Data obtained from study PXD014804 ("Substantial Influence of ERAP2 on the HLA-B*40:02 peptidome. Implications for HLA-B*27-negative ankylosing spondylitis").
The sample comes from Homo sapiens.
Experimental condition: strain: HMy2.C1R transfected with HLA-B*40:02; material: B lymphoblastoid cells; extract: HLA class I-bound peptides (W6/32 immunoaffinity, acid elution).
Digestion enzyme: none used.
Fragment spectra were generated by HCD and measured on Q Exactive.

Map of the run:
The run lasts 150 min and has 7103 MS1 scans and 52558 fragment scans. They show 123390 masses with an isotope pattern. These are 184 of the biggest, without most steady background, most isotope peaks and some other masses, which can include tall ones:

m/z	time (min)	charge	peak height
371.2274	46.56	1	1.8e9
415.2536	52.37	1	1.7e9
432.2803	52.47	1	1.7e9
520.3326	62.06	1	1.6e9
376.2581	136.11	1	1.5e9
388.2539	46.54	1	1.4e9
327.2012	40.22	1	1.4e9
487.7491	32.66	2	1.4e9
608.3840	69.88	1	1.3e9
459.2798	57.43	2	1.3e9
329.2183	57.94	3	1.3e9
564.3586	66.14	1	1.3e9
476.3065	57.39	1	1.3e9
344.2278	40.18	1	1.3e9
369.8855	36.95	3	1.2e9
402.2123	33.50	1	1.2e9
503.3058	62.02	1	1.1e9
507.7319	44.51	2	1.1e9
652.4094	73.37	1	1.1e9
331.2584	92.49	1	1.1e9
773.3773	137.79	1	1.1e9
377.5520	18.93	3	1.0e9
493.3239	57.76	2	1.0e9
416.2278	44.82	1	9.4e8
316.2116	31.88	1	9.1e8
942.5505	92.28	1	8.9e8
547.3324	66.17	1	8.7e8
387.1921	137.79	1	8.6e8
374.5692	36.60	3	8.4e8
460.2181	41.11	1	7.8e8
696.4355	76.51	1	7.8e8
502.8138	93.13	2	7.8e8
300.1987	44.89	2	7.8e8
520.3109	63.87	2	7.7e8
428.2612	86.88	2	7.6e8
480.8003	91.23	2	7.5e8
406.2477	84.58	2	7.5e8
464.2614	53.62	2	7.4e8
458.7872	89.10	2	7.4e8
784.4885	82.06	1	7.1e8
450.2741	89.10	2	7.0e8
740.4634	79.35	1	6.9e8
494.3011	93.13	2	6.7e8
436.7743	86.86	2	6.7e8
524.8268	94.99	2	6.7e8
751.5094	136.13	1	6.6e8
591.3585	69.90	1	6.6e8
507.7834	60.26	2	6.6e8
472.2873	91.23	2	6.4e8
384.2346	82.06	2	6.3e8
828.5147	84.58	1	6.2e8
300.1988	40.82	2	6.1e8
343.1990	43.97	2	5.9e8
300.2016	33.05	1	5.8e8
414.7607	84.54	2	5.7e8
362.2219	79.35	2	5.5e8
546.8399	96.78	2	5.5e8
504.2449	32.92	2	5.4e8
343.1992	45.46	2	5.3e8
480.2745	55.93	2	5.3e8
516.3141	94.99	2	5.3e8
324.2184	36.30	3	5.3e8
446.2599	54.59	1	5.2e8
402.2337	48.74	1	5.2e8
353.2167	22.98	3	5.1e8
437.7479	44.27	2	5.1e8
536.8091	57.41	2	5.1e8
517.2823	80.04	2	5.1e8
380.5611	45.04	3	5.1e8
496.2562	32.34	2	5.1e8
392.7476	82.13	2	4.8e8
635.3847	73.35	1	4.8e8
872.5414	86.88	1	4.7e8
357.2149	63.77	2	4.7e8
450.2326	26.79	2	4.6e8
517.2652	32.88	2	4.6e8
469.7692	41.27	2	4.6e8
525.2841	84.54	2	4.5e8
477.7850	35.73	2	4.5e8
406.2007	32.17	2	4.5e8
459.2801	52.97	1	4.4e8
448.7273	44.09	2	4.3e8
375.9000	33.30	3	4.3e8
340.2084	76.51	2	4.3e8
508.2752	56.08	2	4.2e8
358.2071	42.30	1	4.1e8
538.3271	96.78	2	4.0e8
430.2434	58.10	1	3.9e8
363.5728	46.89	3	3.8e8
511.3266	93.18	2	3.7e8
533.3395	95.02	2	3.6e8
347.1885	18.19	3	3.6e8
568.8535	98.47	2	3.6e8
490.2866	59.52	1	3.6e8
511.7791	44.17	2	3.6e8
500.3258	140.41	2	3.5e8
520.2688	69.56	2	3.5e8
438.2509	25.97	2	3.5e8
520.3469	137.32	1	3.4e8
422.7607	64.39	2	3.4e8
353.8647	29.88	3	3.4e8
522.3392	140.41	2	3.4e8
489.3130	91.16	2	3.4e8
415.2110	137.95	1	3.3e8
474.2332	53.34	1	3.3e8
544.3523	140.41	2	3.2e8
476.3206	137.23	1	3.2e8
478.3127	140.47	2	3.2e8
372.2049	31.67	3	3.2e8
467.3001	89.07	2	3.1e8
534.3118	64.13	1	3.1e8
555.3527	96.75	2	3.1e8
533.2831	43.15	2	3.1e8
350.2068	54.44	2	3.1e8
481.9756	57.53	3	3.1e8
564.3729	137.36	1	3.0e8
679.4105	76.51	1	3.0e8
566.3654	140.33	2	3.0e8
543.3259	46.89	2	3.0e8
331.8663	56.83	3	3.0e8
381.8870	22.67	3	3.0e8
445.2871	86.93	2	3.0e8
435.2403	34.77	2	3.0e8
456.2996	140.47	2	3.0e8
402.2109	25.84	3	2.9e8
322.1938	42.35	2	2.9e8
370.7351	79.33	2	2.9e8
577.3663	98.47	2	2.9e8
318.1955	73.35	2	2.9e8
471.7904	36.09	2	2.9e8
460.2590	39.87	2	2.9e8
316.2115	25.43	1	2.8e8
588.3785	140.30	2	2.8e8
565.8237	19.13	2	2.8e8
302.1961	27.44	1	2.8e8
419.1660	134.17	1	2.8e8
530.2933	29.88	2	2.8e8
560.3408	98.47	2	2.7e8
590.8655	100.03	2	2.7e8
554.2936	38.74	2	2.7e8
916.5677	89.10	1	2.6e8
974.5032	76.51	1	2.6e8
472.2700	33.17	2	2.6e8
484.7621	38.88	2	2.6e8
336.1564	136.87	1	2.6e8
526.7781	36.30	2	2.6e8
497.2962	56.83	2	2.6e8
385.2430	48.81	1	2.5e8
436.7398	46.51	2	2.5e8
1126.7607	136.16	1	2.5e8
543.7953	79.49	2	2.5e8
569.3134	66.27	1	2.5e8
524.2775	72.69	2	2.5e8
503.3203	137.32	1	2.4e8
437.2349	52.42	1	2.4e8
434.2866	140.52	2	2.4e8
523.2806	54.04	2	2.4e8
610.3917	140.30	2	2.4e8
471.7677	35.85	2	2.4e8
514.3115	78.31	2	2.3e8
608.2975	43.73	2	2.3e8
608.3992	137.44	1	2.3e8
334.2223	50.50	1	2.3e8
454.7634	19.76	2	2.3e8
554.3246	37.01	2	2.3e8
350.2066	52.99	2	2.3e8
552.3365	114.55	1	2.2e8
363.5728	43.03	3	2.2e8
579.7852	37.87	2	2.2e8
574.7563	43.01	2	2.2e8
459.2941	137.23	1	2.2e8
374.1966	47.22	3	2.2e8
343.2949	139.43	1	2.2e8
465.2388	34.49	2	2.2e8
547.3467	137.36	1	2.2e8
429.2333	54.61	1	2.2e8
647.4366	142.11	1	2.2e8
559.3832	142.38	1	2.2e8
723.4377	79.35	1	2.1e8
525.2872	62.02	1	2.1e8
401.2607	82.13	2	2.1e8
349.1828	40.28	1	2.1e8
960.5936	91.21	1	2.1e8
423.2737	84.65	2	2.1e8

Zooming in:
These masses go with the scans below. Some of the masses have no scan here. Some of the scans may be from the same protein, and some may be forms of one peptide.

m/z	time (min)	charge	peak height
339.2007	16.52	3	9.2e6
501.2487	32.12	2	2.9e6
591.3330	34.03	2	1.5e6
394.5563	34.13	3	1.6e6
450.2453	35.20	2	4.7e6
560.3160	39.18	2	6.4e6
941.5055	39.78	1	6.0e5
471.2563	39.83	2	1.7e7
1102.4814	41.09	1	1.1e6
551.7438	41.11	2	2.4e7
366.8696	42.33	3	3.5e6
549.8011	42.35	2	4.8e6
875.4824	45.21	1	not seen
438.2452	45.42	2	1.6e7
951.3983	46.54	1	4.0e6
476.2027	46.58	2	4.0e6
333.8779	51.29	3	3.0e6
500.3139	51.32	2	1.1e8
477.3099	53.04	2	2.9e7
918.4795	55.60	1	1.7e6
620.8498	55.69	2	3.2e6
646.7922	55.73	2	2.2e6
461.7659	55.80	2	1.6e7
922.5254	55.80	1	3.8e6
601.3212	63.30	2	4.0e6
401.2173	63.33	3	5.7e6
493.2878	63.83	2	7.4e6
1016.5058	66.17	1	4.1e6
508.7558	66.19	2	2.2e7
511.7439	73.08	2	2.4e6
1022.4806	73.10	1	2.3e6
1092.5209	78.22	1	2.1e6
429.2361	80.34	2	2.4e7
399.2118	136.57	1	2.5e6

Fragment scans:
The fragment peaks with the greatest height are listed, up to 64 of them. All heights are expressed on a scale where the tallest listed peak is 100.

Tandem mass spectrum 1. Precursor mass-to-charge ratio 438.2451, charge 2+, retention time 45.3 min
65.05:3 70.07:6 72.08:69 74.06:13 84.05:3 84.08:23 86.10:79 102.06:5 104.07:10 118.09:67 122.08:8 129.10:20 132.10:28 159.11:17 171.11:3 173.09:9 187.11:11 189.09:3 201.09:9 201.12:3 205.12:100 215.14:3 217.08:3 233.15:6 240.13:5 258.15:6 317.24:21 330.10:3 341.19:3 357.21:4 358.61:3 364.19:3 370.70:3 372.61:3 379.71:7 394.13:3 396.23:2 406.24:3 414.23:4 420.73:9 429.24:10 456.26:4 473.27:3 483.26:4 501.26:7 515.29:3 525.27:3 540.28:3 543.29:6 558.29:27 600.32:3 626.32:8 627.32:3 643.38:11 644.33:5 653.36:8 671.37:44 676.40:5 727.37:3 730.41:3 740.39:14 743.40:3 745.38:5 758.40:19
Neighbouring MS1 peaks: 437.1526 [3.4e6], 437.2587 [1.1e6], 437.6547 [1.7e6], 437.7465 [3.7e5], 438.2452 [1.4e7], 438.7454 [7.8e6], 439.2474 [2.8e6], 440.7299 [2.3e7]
Likeliest peptide: KEGSVGLSV [near certain]
Protein: Cell division cycle 7-related protein kinase (CDC7, O00311)
Fragment matches:
y1	118.09
y2	205.12
b2	258.15
b5	501.26
b6	558.29
b7	671.37
b8	758.40
b8++	379.71
y2-H2O	187.11
y4-H2O	357.21
b2-H2O	240.13
b5-H2O	483.26
b6-H2O	540.28
b7-H2O	653.36
b8-H2O	740.39
b8-H2O++	370.70
a5	473.27
a7	643.38
a8	730.41
precursor-H2O++	429.24
internal GL	171.11
internal LS	201.12
V immonium	72.08
E-H2O immonium	84.05
K-NH3 immonium	84.08
L/I immonium	86.10
E immonium	102.06

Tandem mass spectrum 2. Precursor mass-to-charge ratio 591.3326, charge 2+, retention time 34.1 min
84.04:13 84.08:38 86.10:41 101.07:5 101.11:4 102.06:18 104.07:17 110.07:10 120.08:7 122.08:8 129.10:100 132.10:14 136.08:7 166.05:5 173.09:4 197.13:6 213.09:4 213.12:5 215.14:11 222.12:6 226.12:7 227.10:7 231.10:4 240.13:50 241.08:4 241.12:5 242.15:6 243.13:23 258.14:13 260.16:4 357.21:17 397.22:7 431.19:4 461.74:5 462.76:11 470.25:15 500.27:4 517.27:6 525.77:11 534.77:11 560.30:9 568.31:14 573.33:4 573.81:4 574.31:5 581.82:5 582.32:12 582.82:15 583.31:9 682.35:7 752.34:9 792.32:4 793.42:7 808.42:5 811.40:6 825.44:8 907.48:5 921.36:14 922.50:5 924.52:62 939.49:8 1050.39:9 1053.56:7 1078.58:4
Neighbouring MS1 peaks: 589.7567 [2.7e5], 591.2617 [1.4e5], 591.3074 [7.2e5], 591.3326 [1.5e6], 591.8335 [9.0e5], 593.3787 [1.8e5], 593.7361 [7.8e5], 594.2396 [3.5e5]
Likeliest peptide: KEPEKVNPQI [near certain]
Protein: DNA (cytosine-5)-methyltransferase 1 (DNMT1, P26358)
Fragment matches:
y1	132.10
y2	260.16
y3	357.21
y8	924.52
y8++	462.76
y9	1053.56
b2	258.14
b7	825.44
b8	922.50
y2-H2O	242.15
y2-NH3	243.13
y8-NH3	907.48
b2-H2O	240.13
b2-NH3	241.12
b7-NH3	808.42
b9-NH3++	517.27
a1	101.11
precursor-NH3++	582.82
internal PQ	226.12
internal EP	227.10
internal PEKVN	568.31
E-H2O immonium	84.04
K-NH3 immonium	84.08
L/I immonium	86.10
Q immonium	101.07
E immonium	102.06
Another precursor seems to contribute: IEKEGVEHQL, charge 2, m/z 591.31; its peaks: b4 500.27, y6 682.35, y7 811.40, y8 939.49

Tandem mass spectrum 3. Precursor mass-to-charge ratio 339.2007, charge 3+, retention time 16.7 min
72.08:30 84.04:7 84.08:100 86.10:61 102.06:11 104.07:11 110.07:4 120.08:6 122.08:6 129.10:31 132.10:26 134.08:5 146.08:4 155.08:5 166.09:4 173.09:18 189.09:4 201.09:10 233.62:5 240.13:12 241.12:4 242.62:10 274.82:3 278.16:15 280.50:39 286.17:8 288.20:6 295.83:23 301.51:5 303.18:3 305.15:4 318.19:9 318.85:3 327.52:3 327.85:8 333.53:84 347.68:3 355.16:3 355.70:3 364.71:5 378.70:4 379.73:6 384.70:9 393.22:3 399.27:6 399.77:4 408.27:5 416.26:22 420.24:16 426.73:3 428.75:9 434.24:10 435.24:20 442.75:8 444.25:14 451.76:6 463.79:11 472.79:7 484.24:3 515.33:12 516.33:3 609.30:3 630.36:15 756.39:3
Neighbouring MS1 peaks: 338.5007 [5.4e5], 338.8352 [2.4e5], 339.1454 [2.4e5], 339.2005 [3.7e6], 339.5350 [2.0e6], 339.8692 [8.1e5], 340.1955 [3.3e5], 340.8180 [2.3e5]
Likeliest peptide: KEKDVQRL [very likely]; KEKDRQVL [long shot]
Protein: Serine/threonine-protein kinase 17A (STK17A, Q9UEE5)
Fragment matches (best match):
y1	132.10
y2	288.20
y3	416.26
y4	515.33
y5	630.36
y6++	379.73
y7++	444.25
b6++	364.71
b7++	442.75
y7-H2O++	435.24
b2-H2O	240.13
b2-NH3	241.12
b4-NH3	484.24
b4-NH3++	242.62
b6-H2O++	355.70
b7-NH3++	434.24
precursor-NH3+++	333.53
V immonium	72.08
E-H2O immonium	84.04
K-NH3 immonium	84.08
L/I immonium	86.10
E immonium	102.06

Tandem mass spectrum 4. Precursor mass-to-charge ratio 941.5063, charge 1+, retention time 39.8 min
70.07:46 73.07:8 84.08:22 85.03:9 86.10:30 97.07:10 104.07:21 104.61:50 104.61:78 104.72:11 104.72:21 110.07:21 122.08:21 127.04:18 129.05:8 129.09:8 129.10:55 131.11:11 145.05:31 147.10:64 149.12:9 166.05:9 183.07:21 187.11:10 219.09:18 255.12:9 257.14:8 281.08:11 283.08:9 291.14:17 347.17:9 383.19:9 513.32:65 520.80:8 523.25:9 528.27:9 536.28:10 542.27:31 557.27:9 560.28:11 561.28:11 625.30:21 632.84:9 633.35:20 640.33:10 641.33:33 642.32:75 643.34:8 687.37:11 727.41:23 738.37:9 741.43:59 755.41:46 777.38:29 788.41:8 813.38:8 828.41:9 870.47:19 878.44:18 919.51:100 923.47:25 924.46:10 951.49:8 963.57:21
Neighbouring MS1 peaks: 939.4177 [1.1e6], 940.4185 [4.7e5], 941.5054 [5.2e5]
Likeliest peptide: AEVEGRLPA [near certain]
Protein: Formin-binding protein 1 (FNBP1, Q96RU3)
Fragment matches:
y2	187.11
y5	513.32
y7	741.43
y8	870.47
b6	642.32
b7	755.41
b6-NH3	625.30
b7-NH3	738.37
a7	727.41
P immonium	70.07
L/I immonium	86.10

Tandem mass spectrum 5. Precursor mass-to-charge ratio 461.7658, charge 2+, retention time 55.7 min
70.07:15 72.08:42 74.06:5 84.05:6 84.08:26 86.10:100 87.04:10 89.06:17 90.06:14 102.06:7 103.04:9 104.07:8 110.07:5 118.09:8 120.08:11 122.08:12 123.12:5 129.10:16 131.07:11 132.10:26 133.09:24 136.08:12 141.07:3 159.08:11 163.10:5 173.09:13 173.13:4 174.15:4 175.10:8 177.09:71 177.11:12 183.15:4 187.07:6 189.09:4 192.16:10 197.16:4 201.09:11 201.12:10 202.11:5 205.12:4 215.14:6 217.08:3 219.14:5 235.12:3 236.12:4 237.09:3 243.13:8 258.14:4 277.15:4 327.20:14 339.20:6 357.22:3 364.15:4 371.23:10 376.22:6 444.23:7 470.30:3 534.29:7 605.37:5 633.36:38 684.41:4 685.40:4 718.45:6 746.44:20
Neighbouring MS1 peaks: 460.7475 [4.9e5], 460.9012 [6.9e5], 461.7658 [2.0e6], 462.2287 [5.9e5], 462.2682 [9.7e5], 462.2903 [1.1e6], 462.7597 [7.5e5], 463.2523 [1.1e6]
Likeliest peptide: KEIYVISA [near certain]
Protein: ATP synthase peripheral stalk subunit b, mitochondrial (ATP5PB, P24539)
Fragment matches:
y1	90.06
y2	177.09
b2	258.14
b3	371.23
b4	534.29
b5	633.36
b6	746.44
y2-H2O	159.08
a5	605.37
a6	718.45
internal IS-CO	173.13
internal IS	201.12
internal EI-CO	215.14
internal EI	243.13
internal IY	277.15
internal IYV	376.22
V immonium	72.08
E-H2O immonium	84.05
K-NH3 immonium	84.08
L/I immonium	86.10
E immonium	102.06
Y immonium	136.08

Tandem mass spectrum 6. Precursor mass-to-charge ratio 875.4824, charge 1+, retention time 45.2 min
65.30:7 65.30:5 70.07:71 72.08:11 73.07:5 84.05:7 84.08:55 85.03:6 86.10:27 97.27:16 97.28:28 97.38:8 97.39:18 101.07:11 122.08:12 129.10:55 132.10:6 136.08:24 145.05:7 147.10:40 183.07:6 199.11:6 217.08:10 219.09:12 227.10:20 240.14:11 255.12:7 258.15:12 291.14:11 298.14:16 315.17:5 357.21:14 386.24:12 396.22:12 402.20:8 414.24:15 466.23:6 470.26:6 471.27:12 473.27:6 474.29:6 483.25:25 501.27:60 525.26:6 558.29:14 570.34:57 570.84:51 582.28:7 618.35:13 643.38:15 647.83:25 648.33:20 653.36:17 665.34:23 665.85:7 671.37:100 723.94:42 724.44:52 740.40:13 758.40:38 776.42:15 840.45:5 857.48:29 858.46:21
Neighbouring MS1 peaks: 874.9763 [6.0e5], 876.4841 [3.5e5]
The same neutral mass as scan 1, at another charge and at about the same time. Recurring here: that scan's b2, b5, b6, b7 and b8.
Likeliest peptide: KEGSVGLSV [near certain]
Protein: Cell division cycle 7-related protein kinase (CDC7, O00311)
Fragment matches:
y5	474.29
y7	618.35
b2	258.15
b3	315.17
b4	402.20
b5	501.27
b6	558.29
b7	671.37
b8	758.40
y4-H2O	357.21
b5-H2O	483.25
b7-H2O	653.36
b8-H2O	740.40
a5	473.27
a7	643.38
precursor-H2O	857.48
precursor-NH3	858.46
V immonium	72.08
E-H2O immonium	84.05
K-NH3 immonium	84.08
L/I immonium	86.10

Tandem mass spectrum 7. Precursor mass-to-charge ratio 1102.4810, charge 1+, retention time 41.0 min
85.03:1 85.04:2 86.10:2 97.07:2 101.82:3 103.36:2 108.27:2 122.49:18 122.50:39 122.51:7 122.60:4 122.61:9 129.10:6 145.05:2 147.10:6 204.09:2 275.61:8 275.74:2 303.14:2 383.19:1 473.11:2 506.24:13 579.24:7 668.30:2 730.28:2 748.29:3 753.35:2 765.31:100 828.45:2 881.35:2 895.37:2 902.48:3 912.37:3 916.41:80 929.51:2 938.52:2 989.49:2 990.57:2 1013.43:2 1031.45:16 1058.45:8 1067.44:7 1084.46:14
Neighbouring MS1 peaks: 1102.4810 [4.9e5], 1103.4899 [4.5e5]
Likeliest peptide: GEYRGSDFTA [near certain]
Protein: Mitochondrial import receptor subunit TOM40 homolog (TOMM40, O96008)
Fragment matches:
y7	753.35
y8	916.41
b4	506.24
b7	765.31
b8	912.37
b9	1013.43
y6-H2O	579.24
b7-NH3	748.29
b8-NH3	895.37
precursor-H2O	1084.46

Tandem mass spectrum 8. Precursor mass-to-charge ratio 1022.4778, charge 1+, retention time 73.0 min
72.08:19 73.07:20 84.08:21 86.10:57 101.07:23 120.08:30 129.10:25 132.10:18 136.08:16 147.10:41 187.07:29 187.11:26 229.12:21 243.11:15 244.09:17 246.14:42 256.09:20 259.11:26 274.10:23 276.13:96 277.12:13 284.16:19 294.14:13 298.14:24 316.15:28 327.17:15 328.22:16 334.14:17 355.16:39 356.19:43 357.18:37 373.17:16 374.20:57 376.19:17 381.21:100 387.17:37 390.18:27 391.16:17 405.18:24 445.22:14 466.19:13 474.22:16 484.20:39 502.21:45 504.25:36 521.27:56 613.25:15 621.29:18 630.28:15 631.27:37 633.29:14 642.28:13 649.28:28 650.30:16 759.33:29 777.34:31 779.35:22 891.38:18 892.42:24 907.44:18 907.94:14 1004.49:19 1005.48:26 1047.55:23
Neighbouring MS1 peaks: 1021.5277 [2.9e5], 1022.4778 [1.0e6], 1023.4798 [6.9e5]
Likeliest peptide: GESVEFQNL [near certain]
Protein: DNA-directed RNA polymerase II subunit RPB1 (POLR2A, P24928)
Fragment matches:
y1	132.10
y2	246.14
y3	374.20
y4	521.27
b2	187.07
b3	274.10
b4	373.17
b5	502.21
b6	649.28
b7	777.34
b8	891.38
y3-H2O	356.19
y4-NH3	504.25
y5-NH3	633.29
b4-H2O	355.16
b5-H2O	484.20
b6-H2O	631.27
b7-H2O	759.33
a5	474.22
a6	621.29
internal ESV-H2O	298.14
internal ESV	316.15
internal VEF	376.19
internal FQN	390.18
V immonium	72.08
L/I immonium	86.10
Q immonium	101.07
F immonium	120.08

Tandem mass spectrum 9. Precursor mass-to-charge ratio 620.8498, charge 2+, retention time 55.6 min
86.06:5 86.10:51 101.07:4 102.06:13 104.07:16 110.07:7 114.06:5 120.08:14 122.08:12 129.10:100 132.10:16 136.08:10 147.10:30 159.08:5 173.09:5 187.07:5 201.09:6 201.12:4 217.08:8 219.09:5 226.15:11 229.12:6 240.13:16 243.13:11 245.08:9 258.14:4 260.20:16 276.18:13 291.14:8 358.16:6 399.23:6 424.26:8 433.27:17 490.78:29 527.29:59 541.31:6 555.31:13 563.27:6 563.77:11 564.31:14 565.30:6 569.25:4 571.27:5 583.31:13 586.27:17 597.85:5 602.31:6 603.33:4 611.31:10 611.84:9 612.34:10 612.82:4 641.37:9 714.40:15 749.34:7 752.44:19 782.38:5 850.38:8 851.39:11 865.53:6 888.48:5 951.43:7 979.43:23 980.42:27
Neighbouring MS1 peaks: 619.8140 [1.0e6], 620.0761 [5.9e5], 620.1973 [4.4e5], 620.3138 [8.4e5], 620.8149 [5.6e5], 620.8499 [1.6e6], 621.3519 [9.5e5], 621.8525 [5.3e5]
Likeliest peptide: RELQPKLDEL [near certain]
Protein: Golgin subfamily B member 1 (GOLGB1, Q14789)
Fragment matches:
y1	132.10
y6	714.40
b3	399.23
b4	527.29
b6	752.44
b7	865.53
b7++	433.27
b8++	490.78
b9++	555.31
y2-H2O	243.13
y3-H2O	358.16
b7-H2O++	424.26
precursor-H2O++	611.84
precursor-NH3++	612.34
internal PKLDE	583.31
L/I immonium	86.10
Q immonium	101.07
E immonium	102.06

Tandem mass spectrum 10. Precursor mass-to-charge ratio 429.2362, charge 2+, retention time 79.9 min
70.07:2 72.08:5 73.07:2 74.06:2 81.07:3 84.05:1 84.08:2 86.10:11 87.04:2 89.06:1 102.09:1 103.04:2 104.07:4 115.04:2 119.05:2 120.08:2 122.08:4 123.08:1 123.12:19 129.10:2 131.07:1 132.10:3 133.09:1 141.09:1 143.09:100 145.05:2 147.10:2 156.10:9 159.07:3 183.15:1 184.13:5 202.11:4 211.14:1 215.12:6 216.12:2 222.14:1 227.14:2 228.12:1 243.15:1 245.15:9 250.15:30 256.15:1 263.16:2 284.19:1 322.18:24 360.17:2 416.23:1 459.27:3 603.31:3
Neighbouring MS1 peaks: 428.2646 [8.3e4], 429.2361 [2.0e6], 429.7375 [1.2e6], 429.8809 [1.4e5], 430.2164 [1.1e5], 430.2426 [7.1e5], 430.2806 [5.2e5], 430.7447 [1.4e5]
Likeliest peptide: unidentified

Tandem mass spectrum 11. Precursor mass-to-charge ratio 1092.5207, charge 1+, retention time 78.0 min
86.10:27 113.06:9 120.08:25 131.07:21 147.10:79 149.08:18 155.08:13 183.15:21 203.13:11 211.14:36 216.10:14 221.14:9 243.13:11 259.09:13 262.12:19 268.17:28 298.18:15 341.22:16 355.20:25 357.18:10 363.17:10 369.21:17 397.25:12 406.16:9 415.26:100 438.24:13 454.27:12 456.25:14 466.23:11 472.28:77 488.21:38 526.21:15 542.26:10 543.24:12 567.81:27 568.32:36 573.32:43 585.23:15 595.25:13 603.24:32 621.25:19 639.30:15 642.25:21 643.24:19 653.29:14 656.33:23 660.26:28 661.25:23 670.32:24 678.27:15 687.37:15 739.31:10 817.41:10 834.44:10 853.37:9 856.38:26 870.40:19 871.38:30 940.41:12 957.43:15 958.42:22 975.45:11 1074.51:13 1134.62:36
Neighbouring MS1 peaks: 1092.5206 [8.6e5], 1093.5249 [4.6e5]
Likeliest peptide: EEFNTGPLSV [near certain]
Protein: Small nuclear ribonucleoprotein Sm D2 (SNRPD2, P62316)
Fragment matches:
y4	415.26
y5	472.28
y6	573.32
y7	687.37
y8	834.44
b2	259.09
b3	406.16
b5	621.25
b6	678.27
b9	975.45
y4-H2O	397.25
y5-H2O	454.27
y8-NH3	817.41
b5-H2O	603.24
b6-H2O	660.26
b6-NH3	661.25
b8-H2O	870.40
b8-NH3	871.38
b9-H2O	957.43
b9-NH3	958.42
precursor-H2O	1074.51
internal GP	155.08
internal PL-CO	183.15
internal PL	211.14
internal NT	216.10
internal FN	262.12
internal GPL	268.17
internal PLS	298.18
internal GPLS	355.20
internal FNT	363.17
internal TGPL	369.21
L/I immonium	86.10
F immonium	120.08

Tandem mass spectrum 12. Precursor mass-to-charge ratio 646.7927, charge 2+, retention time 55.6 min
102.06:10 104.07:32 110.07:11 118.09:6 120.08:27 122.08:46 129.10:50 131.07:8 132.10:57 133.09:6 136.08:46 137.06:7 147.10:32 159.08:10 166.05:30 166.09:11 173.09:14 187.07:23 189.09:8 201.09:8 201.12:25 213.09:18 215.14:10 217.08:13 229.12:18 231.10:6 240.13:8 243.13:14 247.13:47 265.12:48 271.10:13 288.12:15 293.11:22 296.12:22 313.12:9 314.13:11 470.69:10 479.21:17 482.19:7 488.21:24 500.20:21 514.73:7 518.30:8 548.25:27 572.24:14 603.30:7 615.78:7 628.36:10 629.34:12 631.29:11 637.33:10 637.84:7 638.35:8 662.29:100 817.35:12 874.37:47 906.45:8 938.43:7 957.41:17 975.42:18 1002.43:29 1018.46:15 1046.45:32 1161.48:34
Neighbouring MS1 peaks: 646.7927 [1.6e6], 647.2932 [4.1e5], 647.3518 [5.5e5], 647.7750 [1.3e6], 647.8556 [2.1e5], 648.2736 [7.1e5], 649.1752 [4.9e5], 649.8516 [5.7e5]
Likeliest peptide: REFDNPDTADL [near certain]
Protein: RCC1 and BTB domain-containing protein 2 (RCBTB2, O95199)
Fragment matches:
y1	132.10
y2	247.13
y6	631.29
b4	548.25
b5	662.29
b7	874.37
b8	975.42
b8++	488.21
b9	1046.45
b10	1161.48
y2-H2O	229.12
b8-H2O	957.41
b8-H2O++	479.21
b9-H2O++	514.73
b10-H2O++	572.24
a9	1018.46
internal DTA	288.12
internal PDT-H2O	296.12
internal PDT	314.13
internal PDTAD	500.20
E immonium	102.06
F immonium	120.08

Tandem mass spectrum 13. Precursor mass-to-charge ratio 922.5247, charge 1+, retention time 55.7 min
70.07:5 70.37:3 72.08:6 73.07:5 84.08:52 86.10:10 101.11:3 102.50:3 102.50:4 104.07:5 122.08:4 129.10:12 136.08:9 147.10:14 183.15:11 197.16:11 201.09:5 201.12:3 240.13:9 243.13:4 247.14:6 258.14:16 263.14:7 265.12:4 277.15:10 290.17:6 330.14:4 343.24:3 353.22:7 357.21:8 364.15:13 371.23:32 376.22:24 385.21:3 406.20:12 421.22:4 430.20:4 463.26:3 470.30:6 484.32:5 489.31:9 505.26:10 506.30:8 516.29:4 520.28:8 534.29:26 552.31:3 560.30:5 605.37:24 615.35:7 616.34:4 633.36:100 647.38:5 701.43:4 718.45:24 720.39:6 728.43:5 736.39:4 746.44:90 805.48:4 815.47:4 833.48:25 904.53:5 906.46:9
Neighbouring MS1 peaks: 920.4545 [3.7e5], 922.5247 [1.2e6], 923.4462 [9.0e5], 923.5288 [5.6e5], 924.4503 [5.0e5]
The same neutral mass as scan 5, at another charge and at about the same time. Recurring here: that scan's b2, b3, b4, b5 and b6.
Likeliest peptide: KEIYVISA [near certain]
Protein: ATP synthase peripheral stalk subunit b, mitochondrial (ATP5PB, P24539)
Fragment matches:
y3	290.17
y5	552.31
b2	258.14
b3	371.23
b4	534.29
b5	633.36
b6	746.44
b7	833.48
y6-H2O	647.38
b4-H2O	516.29
b5-H2O	615.35
b6-H2O	728.43
b7-H2O	815.47
a1	101.11
a3	343.24
a5	605.37
a6	718.45
a7	805.48
internal IS	201.12
internal EI	243.13
internal YV	263.14
internal IY	277.15
internal IYV	376.22
internal EIY	406.20
internal YVIS	463.26
internal IYVI	489.31
internal EIYV	505.26
V immonium	72.08
K-NH3 immonium	84.08
L/I immonium	86.10
Y immonium	136.08

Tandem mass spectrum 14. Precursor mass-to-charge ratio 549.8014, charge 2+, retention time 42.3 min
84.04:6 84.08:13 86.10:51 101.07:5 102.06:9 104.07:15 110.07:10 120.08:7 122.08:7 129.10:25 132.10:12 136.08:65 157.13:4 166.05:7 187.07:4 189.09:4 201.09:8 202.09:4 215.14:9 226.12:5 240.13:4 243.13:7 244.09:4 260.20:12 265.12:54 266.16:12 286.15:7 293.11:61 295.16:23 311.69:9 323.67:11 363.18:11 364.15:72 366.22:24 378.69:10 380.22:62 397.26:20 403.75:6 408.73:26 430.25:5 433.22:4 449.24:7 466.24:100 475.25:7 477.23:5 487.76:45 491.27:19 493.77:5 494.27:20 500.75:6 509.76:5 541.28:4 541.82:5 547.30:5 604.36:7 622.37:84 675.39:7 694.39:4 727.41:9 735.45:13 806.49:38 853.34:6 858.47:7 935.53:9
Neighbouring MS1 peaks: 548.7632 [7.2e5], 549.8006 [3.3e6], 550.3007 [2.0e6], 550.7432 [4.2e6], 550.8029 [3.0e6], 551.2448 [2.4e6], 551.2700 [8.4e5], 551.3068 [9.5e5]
Likeliest peptide: YEALPQHKL [near certain]
Protein: DNA (cytosine-5)-methyltransferase 1 (DNMT1, P26358)
Fragment matches:
y1	132.10
y2	260.20
y3	397.26
y5	622.37
y5++	311.69
y6	735.45
y7	806.49
y7++	403.75
y8	935.53
b2	293.11
b3	364.15
b4	477.23
b8-H2O++	475.25
a2	265.12
a4	449.24
precursor-NH3++	541.28
internal EA	201.09
internal PQ	226.12
internal HK	266.16
internal PQH	363.18
internal PQHK	491.27
E-H2O immonium	84.04
K-NH3 immonium	84.08
L/I immonium	86.10
Q immonium	101.07
E immonium	102.06
H immonium	110.07
Y immonium	136.08

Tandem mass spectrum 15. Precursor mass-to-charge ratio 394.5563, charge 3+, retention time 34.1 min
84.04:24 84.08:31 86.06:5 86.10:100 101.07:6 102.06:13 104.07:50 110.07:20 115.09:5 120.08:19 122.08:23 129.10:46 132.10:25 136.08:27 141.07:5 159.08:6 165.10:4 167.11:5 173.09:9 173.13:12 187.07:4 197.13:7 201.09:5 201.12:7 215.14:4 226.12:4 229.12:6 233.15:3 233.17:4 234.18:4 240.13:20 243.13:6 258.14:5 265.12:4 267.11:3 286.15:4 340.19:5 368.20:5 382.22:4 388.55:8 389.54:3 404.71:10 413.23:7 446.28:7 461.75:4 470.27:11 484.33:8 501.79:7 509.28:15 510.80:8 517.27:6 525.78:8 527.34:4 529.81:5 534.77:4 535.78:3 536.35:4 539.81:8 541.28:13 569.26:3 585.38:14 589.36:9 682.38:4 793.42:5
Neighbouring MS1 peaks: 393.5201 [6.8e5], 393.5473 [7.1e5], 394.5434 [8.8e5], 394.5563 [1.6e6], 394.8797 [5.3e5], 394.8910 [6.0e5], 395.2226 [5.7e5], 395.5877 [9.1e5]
Likeliest peptide: KEPEKVNPQI [very likely]
Protein: DNA (cytosine-5)-methyltransferase 1 (DNMT1, P26358)
Fragment matches:
y1	132.10
b2	258.14
b7++	413.23
b8++	461.75
b9++	525.78
y2-NH3	243.13
y3-NH3	340.19
b2-H2O	240.13
b7-NH3++	404.71
b9-NH3++	517.27
precursor-H2O+++	388.55
E-H2O immonium	84.04
K-NH3 immonium	84.08
L/I immonium	86.10
Q immonium	101.07
E immonium	102.06

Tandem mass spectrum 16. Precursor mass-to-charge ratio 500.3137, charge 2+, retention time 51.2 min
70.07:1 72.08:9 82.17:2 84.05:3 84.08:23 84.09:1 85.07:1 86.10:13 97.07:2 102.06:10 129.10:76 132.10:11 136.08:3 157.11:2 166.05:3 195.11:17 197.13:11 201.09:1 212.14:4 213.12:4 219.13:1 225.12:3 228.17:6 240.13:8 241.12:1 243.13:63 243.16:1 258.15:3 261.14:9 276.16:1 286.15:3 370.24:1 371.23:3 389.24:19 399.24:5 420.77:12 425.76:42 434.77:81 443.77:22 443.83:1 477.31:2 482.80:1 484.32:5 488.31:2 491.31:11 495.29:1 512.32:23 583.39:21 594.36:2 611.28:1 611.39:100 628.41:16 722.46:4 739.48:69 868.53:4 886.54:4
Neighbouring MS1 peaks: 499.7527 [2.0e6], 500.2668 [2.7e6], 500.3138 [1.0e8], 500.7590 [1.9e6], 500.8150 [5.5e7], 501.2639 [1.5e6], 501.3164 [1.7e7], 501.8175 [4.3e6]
Likeliest peptide: REILVKEL [near certain]
Protein: Interferon regulatory factor 4 (IRF4, Q15306)
Fragment matches:
y1	132.10
y2	261.14
y3	389.24
y4	488.31
b2	286.15
b3	399.24
b4	512.32
b5	611.39
b6	739.48
b6++	370.24
b7	868.53
b7++	434.77
y2-H2O	243.13
y3-H2O	371.23
b4-NH3	495.29
b5-NH3	594.36
b6-NH3	722.46
b7-H2O++	425.76
a4	484.32
a5	583.39
precursor-H2O++	491.31
internal VK	228.17
internal KE-H2O	240.13
internal KE	258.15
V immonium	72.08
E-H2O immonium	84.05
K-NH3 immonium	84.08
L/I immonium	86.10
E immonium	102.06

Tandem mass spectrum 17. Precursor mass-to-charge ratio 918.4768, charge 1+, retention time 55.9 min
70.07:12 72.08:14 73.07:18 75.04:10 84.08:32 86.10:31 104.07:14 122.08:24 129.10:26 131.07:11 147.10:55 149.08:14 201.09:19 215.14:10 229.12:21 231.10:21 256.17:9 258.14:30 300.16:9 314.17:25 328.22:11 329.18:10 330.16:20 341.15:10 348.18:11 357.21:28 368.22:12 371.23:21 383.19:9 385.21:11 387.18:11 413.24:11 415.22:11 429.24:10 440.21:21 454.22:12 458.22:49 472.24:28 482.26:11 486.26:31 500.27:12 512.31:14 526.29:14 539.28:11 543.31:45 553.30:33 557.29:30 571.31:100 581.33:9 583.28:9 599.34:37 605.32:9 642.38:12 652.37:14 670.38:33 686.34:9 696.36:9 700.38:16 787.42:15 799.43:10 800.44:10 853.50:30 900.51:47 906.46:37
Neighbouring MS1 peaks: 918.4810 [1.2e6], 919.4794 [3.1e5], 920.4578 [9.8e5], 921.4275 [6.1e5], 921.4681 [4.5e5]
Likeliest peptide: AEITGVVET [near certain]
Protein: RNA polymerase-associated protein RTF1 homolog (RTF1, Q92541)
Fragment matches:
y3	348.18
y6	605.32
b2	201.09
b3	314.17
b4	415.22
b5	472.24
b6	571.31
b7	670.38
b8	799.43
y2-H2O	231.10
y3-H2O	330.16
y4-H2O	429.24
y5-H2O	486.26
y7-H2O	700.38
b5-H2O	454.22
b6-H2O	553.30
b7-H2O	652.37
a6	543.31
a7	642.38
internal GVV	256.17
internal TGV	258.14
internal TGVV	357.21
internal ITGV	371.23
internal GVVE	385.21
V immonium	72.08
L/I immonium	86.10

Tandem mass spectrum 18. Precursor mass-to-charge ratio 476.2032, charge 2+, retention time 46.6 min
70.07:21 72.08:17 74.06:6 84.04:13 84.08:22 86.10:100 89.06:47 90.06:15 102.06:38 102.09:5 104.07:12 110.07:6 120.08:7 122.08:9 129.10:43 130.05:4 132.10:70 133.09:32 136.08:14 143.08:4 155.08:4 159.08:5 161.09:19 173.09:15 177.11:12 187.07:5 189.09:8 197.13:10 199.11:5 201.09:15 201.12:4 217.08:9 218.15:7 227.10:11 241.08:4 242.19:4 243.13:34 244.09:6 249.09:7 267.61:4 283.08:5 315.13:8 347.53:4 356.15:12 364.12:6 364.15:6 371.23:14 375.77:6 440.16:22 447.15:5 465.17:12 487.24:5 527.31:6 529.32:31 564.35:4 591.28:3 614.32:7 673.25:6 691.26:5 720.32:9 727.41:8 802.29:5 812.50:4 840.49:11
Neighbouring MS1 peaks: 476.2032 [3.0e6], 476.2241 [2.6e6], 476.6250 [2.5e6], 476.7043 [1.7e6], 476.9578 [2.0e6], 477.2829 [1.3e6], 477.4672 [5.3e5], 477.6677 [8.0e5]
Likeliest peptide: SEM[Oxidation]TPEEL [near certain]
Protein: Small nuclear ribonucleoprotein Sm D2 (SNRPD2, P62316)
Fragment matches:
y1	132.10
y4	487.24
b2	217.08
b3	364.12
b4	465.17
b6	691.26
y2-H2O	243.13
b4-H2O	447.15
b6-H2O	673.25
b7-H2O	802.29
a2	189.09
internal PEE	356.15
P immonium	70.07
T immonium	74.06
E-H2O immonium	84.04
L/I immonium	86.10
E immonium	102.06

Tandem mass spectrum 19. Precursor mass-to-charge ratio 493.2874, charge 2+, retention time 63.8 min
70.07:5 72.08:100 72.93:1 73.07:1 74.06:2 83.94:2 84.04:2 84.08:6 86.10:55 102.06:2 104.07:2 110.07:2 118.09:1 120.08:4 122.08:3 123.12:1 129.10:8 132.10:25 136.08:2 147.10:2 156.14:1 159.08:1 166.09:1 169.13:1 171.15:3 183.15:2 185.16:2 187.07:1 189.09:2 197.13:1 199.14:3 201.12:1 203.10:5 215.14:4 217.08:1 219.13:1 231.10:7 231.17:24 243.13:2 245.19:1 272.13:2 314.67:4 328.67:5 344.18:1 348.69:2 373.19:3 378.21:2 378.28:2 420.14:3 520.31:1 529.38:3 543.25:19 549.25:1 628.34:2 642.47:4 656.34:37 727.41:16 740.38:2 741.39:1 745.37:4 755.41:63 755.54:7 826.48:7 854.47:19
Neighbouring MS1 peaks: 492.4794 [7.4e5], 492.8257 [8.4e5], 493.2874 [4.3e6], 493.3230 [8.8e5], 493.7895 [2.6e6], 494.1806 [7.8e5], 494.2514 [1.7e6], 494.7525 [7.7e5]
Likeliest peptide: REQEIVVL [very likely]
Protein: Centrosome-associated protein CEP250 (CEP250, Q9BV73)
Fragment matches:
y1	132.10
y2	231.17
b4	543.25
b4++	272.13
b5	656.34
b5++	328.67
b6	755.41
b6++	378.21
b7	854.47
a5	628.34
a6	727.41
a7	826.48
internal VV-CO	171.15
internal VV	199.14
internal EI-CO	215.14
internal EI	243.13
V immonium	72.08
E-H2O immonium	84.04
L/I immonium	86.10
E immonium	102.06
Another precursor seems to contribute: TELLIRKL, charge 2, m/z 493.32; its peaks: b2 231.10, b3 344.18, y4 529.38, y5 642.47, y6 755.54

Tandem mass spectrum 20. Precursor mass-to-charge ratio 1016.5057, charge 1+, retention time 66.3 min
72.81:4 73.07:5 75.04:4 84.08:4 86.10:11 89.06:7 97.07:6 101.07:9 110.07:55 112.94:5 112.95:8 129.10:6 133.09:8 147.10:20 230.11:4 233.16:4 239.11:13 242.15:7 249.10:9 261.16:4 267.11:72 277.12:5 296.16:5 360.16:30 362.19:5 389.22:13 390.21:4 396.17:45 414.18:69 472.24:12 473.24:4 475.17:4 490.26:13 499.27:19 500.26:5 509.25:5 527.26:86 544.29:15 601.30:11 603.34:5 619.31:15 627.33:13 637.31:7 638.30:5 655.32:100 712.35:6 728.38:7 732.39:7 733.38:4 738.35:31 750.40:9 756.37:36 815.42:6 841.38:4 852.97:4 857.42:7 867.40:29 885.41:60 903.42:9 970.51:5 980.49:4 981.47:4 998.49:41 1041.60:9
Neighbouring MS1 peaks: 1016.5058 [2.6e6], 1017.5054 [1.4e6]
Likeliest peptide: HEFLQTEI [near certain]
Protein: DNA (cytosine-5)-methyltransferase 1 (DNMT1, P26358)
Fragment matches:
y3	362.19
y5	603.34
y6	750.40
b2	267.11
b3	414.18
b4	527.26
b5	655.32
b6	756.37
b7	885.41
y4-H2O	472.24
y6-H2O	732.39
y6-NH3	733.38
b4-H2O	509.25
b5-H2O	637.31
b5-NH3	638.30
b6-H2O	738.35
b7-H2O	867.40
a2	239.11
a4	499.27
a5	627.33
a6	728.38
a7	857.42
precursor-H2O	998.49
internal QT	230.11
internal FL-CO	233.16
internal LQ	242.15
internal FL	261.16
internal EF	277.12
internal FLQ	389.22
L/I immonium	86.10
Q immonium	101.07
H immonium	110.07

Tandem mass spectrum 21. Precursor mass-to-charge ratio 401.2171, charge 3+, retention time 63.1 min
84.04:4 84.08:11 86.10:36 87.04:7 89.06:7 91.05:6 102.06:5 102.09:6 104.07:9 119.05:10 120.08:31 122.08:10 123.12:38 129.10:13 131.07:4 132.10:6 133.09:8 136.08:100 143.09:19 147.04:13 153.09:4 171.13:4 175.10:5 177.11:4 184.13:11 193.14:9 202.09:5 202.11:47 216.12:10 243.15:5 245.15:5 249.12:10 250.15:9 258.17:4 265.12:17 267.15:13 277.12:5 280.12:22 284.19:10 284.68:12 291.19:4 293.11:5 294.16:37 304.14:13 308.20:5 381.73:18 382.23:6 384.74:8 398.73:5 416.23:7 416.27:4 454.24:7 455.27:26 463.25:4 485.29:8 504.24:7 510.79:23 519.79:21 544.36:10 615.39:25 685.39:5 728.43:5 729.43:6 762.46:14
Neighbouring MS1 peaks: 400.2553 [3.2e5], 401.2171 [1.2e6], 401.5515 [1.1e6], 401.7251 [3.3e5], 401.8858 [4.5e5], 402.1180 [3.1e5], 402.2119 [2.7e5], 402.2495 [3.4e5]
Likeliest peptide: YEFFAKRQL [near certain]
Protein: Serine/threonine-protein phosphatase PP1-beta catalytic subunit (PPP1CB, P62140) (or a close relative)
Fragment matches:
y1	132.10
y3	416.27
y4	544.36
y5	615.39
y5++	308.20
y6	762.46
y6++	381.73
y7++	455.27
y8++	519.79
b2	293.11
y8-H2O++	510.79
a2	265.12
internal EF-CO	249.12
internal EF	277.12
E-H2O immonium	84.04
K-NH3 immonium	84.08
L/I immonium	86.10
E immonium	102.06
F immonium	120.08
Y immonium	136.08

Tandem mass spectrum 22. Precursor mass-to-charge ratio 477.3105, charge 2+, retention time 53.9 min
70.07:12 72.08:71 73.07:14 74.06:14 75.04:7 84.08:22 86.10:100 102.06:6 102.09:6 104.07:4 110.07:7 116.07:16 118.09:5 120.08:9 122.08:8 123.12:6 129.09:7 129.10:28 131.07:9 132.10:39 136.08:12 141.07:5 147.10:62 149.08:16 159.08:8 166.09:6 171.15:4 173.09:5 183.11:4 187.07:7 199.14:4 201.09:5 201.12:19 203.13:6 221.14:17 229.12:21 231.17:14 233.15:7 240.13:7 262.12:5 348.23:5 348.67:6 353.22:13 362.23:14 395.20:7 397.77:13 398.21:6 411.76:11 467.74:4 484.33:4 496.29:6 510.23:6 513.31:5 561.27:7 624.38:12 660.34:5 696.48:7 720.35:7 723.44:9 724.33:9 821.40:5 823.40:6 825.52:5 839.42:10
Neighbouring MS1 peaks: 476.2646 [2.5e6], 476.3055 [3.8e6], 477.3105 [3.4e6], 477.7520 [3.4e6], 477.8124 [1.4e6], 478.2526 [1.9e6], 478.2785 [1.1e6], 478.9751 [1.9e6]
Likeliest peptide: KELVPRVL [very likely]
Protein: Exocyst complex component 2 (EXOC2, Q96KP1)
Fragment matches:
y1	132.10
y2	231.17
y4	484.33
y6	696.48
y7	825.52
b6	723.44
b6++	362.23
b7++	411.76
b2-H2O	240.13
P immonium	70.07
V immonium	72.08
K-NH3 immonium	84.08
L/I immonium	86.10
E immonium	102.06

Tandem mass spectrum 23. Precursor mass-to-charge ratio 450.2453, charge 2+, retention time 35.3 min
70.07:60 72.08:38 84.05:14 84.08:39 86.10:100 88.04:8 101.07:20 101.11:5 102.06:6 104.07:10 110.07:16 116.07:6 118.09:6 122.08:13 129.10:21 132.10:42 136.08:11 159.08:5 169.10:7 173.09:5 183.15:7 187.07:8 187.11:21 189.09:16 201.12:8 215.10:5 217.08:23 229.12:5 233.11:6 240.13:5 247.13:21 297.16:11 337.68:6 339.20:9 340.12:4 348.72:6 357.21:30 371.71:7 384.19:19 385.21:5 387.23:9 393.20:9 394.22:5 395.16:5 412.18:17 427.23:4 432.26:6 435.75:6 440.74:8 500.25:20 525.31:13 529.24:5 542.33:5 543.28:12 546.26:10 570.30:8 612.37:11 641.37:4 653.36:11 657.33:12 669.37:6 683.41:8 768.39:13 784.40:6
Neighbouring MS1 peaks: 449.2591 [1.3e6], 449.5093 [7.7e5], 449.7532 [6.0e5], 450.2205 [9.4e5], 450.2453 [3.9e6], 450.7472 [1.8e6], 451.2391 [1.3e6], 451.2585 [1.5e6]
Likeliest peptide: KEVPAQDL [near certain]
Protein: Cell division cycle 7-related protein kinase (CDC7, O00311)
Fragment matches:
y1	132.10
y2	247.13
y5	543.28
b3	357.21
b5	525.31
b6	653.36
b7	768.39
y2-H2O	229.12
b2-H2O	240.13
b3-H2O	339.20
a1	101.11
internal PA	169.10
internal PAQ	297.16
internal PAQD	412.18
P immonium	70.07
V immonium	72.08
E-H2O immonium	84.05
K-NH3 immonium	84.08
L/I immonium	86.10
D immonium	88.04
Q immonium	101.07
E immonium	102.06

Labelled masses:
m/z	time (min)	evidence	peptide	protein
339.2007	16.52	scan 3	KEKDVQRL	STK17A
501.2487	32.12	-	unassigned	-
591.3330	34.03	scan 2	KEPEKVNPQI	DNMT1
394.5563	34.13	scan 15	KEPEKVNPQI	DNMT1
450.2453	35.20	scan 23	KEVPAQDL	CDC7
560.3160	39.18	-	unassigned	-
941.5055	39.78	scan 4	AEVEGRLPA	FNBP1
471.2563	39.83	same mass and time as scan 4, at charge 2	AEVEGRLPA	FNBP1
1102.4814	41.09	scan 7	GEYRGSDFTA	TOMM40
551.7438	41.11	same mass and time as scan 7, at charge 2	GEYRGSDFTA	TOMM40
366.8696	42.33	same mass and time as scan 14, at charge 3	YEALPQHKL	DNMT1
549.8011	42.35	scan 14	YEALPQHKL	DNMT1
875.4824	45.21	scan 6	KEGSVGLSV	CDC7
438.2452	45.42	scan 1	KEGSVGLSV	CDC7
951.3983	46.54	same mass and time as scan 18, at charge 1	SEM[Oxidation]TPEEL	SNRPD2
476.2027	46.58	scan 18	SEM[Oxidation]TPEEL	SNRPD2
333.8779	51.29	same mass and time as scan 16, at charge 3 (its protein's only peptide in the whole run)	REILVKEL	IRF4 (rests on one peptide)
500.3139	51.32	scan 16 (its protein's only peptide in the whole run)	REILVKEL	IRF4 (rests on one peptide)
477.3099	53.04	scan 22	KELVPRVL	EXOC2
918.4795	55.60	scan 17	AEITGVVET	RTF1
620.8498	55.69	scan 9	RELQPKLDEL	GOLGB1
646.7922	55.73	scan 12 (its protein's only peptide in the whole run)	REFDNPDTADL	RCBTB2 (rests on one peptide)
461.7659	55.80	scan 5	KEIYVISA	ATP5PB
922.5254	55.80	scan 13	KEIYVISA	ATP5PB
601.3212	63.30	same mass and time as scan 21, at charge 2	YEFFAKRQL	PPP1CB (or a close relative)
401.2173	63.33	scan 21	YEFFAKRQL	PPP1CB (or a close relative)
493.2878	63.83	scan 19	REQEIVVL	CEP250
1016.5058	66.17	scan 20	HEFLQTEI	DNMT1
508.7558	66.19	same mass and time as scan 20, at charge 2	HEFLQTEI	DNMT1
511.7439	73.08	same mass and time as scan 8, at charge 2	GESVEFQNL	POLR2A
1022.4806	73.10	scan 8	GESVEFQNL	POLR2A
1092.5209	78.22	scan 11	EEFNTGPLSV	SNRPD2
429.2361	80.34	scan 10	unassigned	-
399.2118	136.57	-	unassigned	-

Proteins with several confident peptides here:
- Scans 1, 6 and 23: 2 peptides of Cell division cycle 7-related protein kinase (CDC7, O00311). These scans cover residues 274-282 and 451-458 of its 574 residues.
- Scans 2, 14, 15 and 20: 3 peptides of DNA (cytosine-5)-methyltransferase 1 (DNMT1, P26358). These scans cover residues 50-57, 302-311 and 399-407 of its 1616 residues.
- Scans 11 and 18: 2 peptides of Small nuclear ribonucleoprotein Sm D2 (SNRPD2, P62316). These scans cover residues 9-16 and 22-31 of its 118 residues.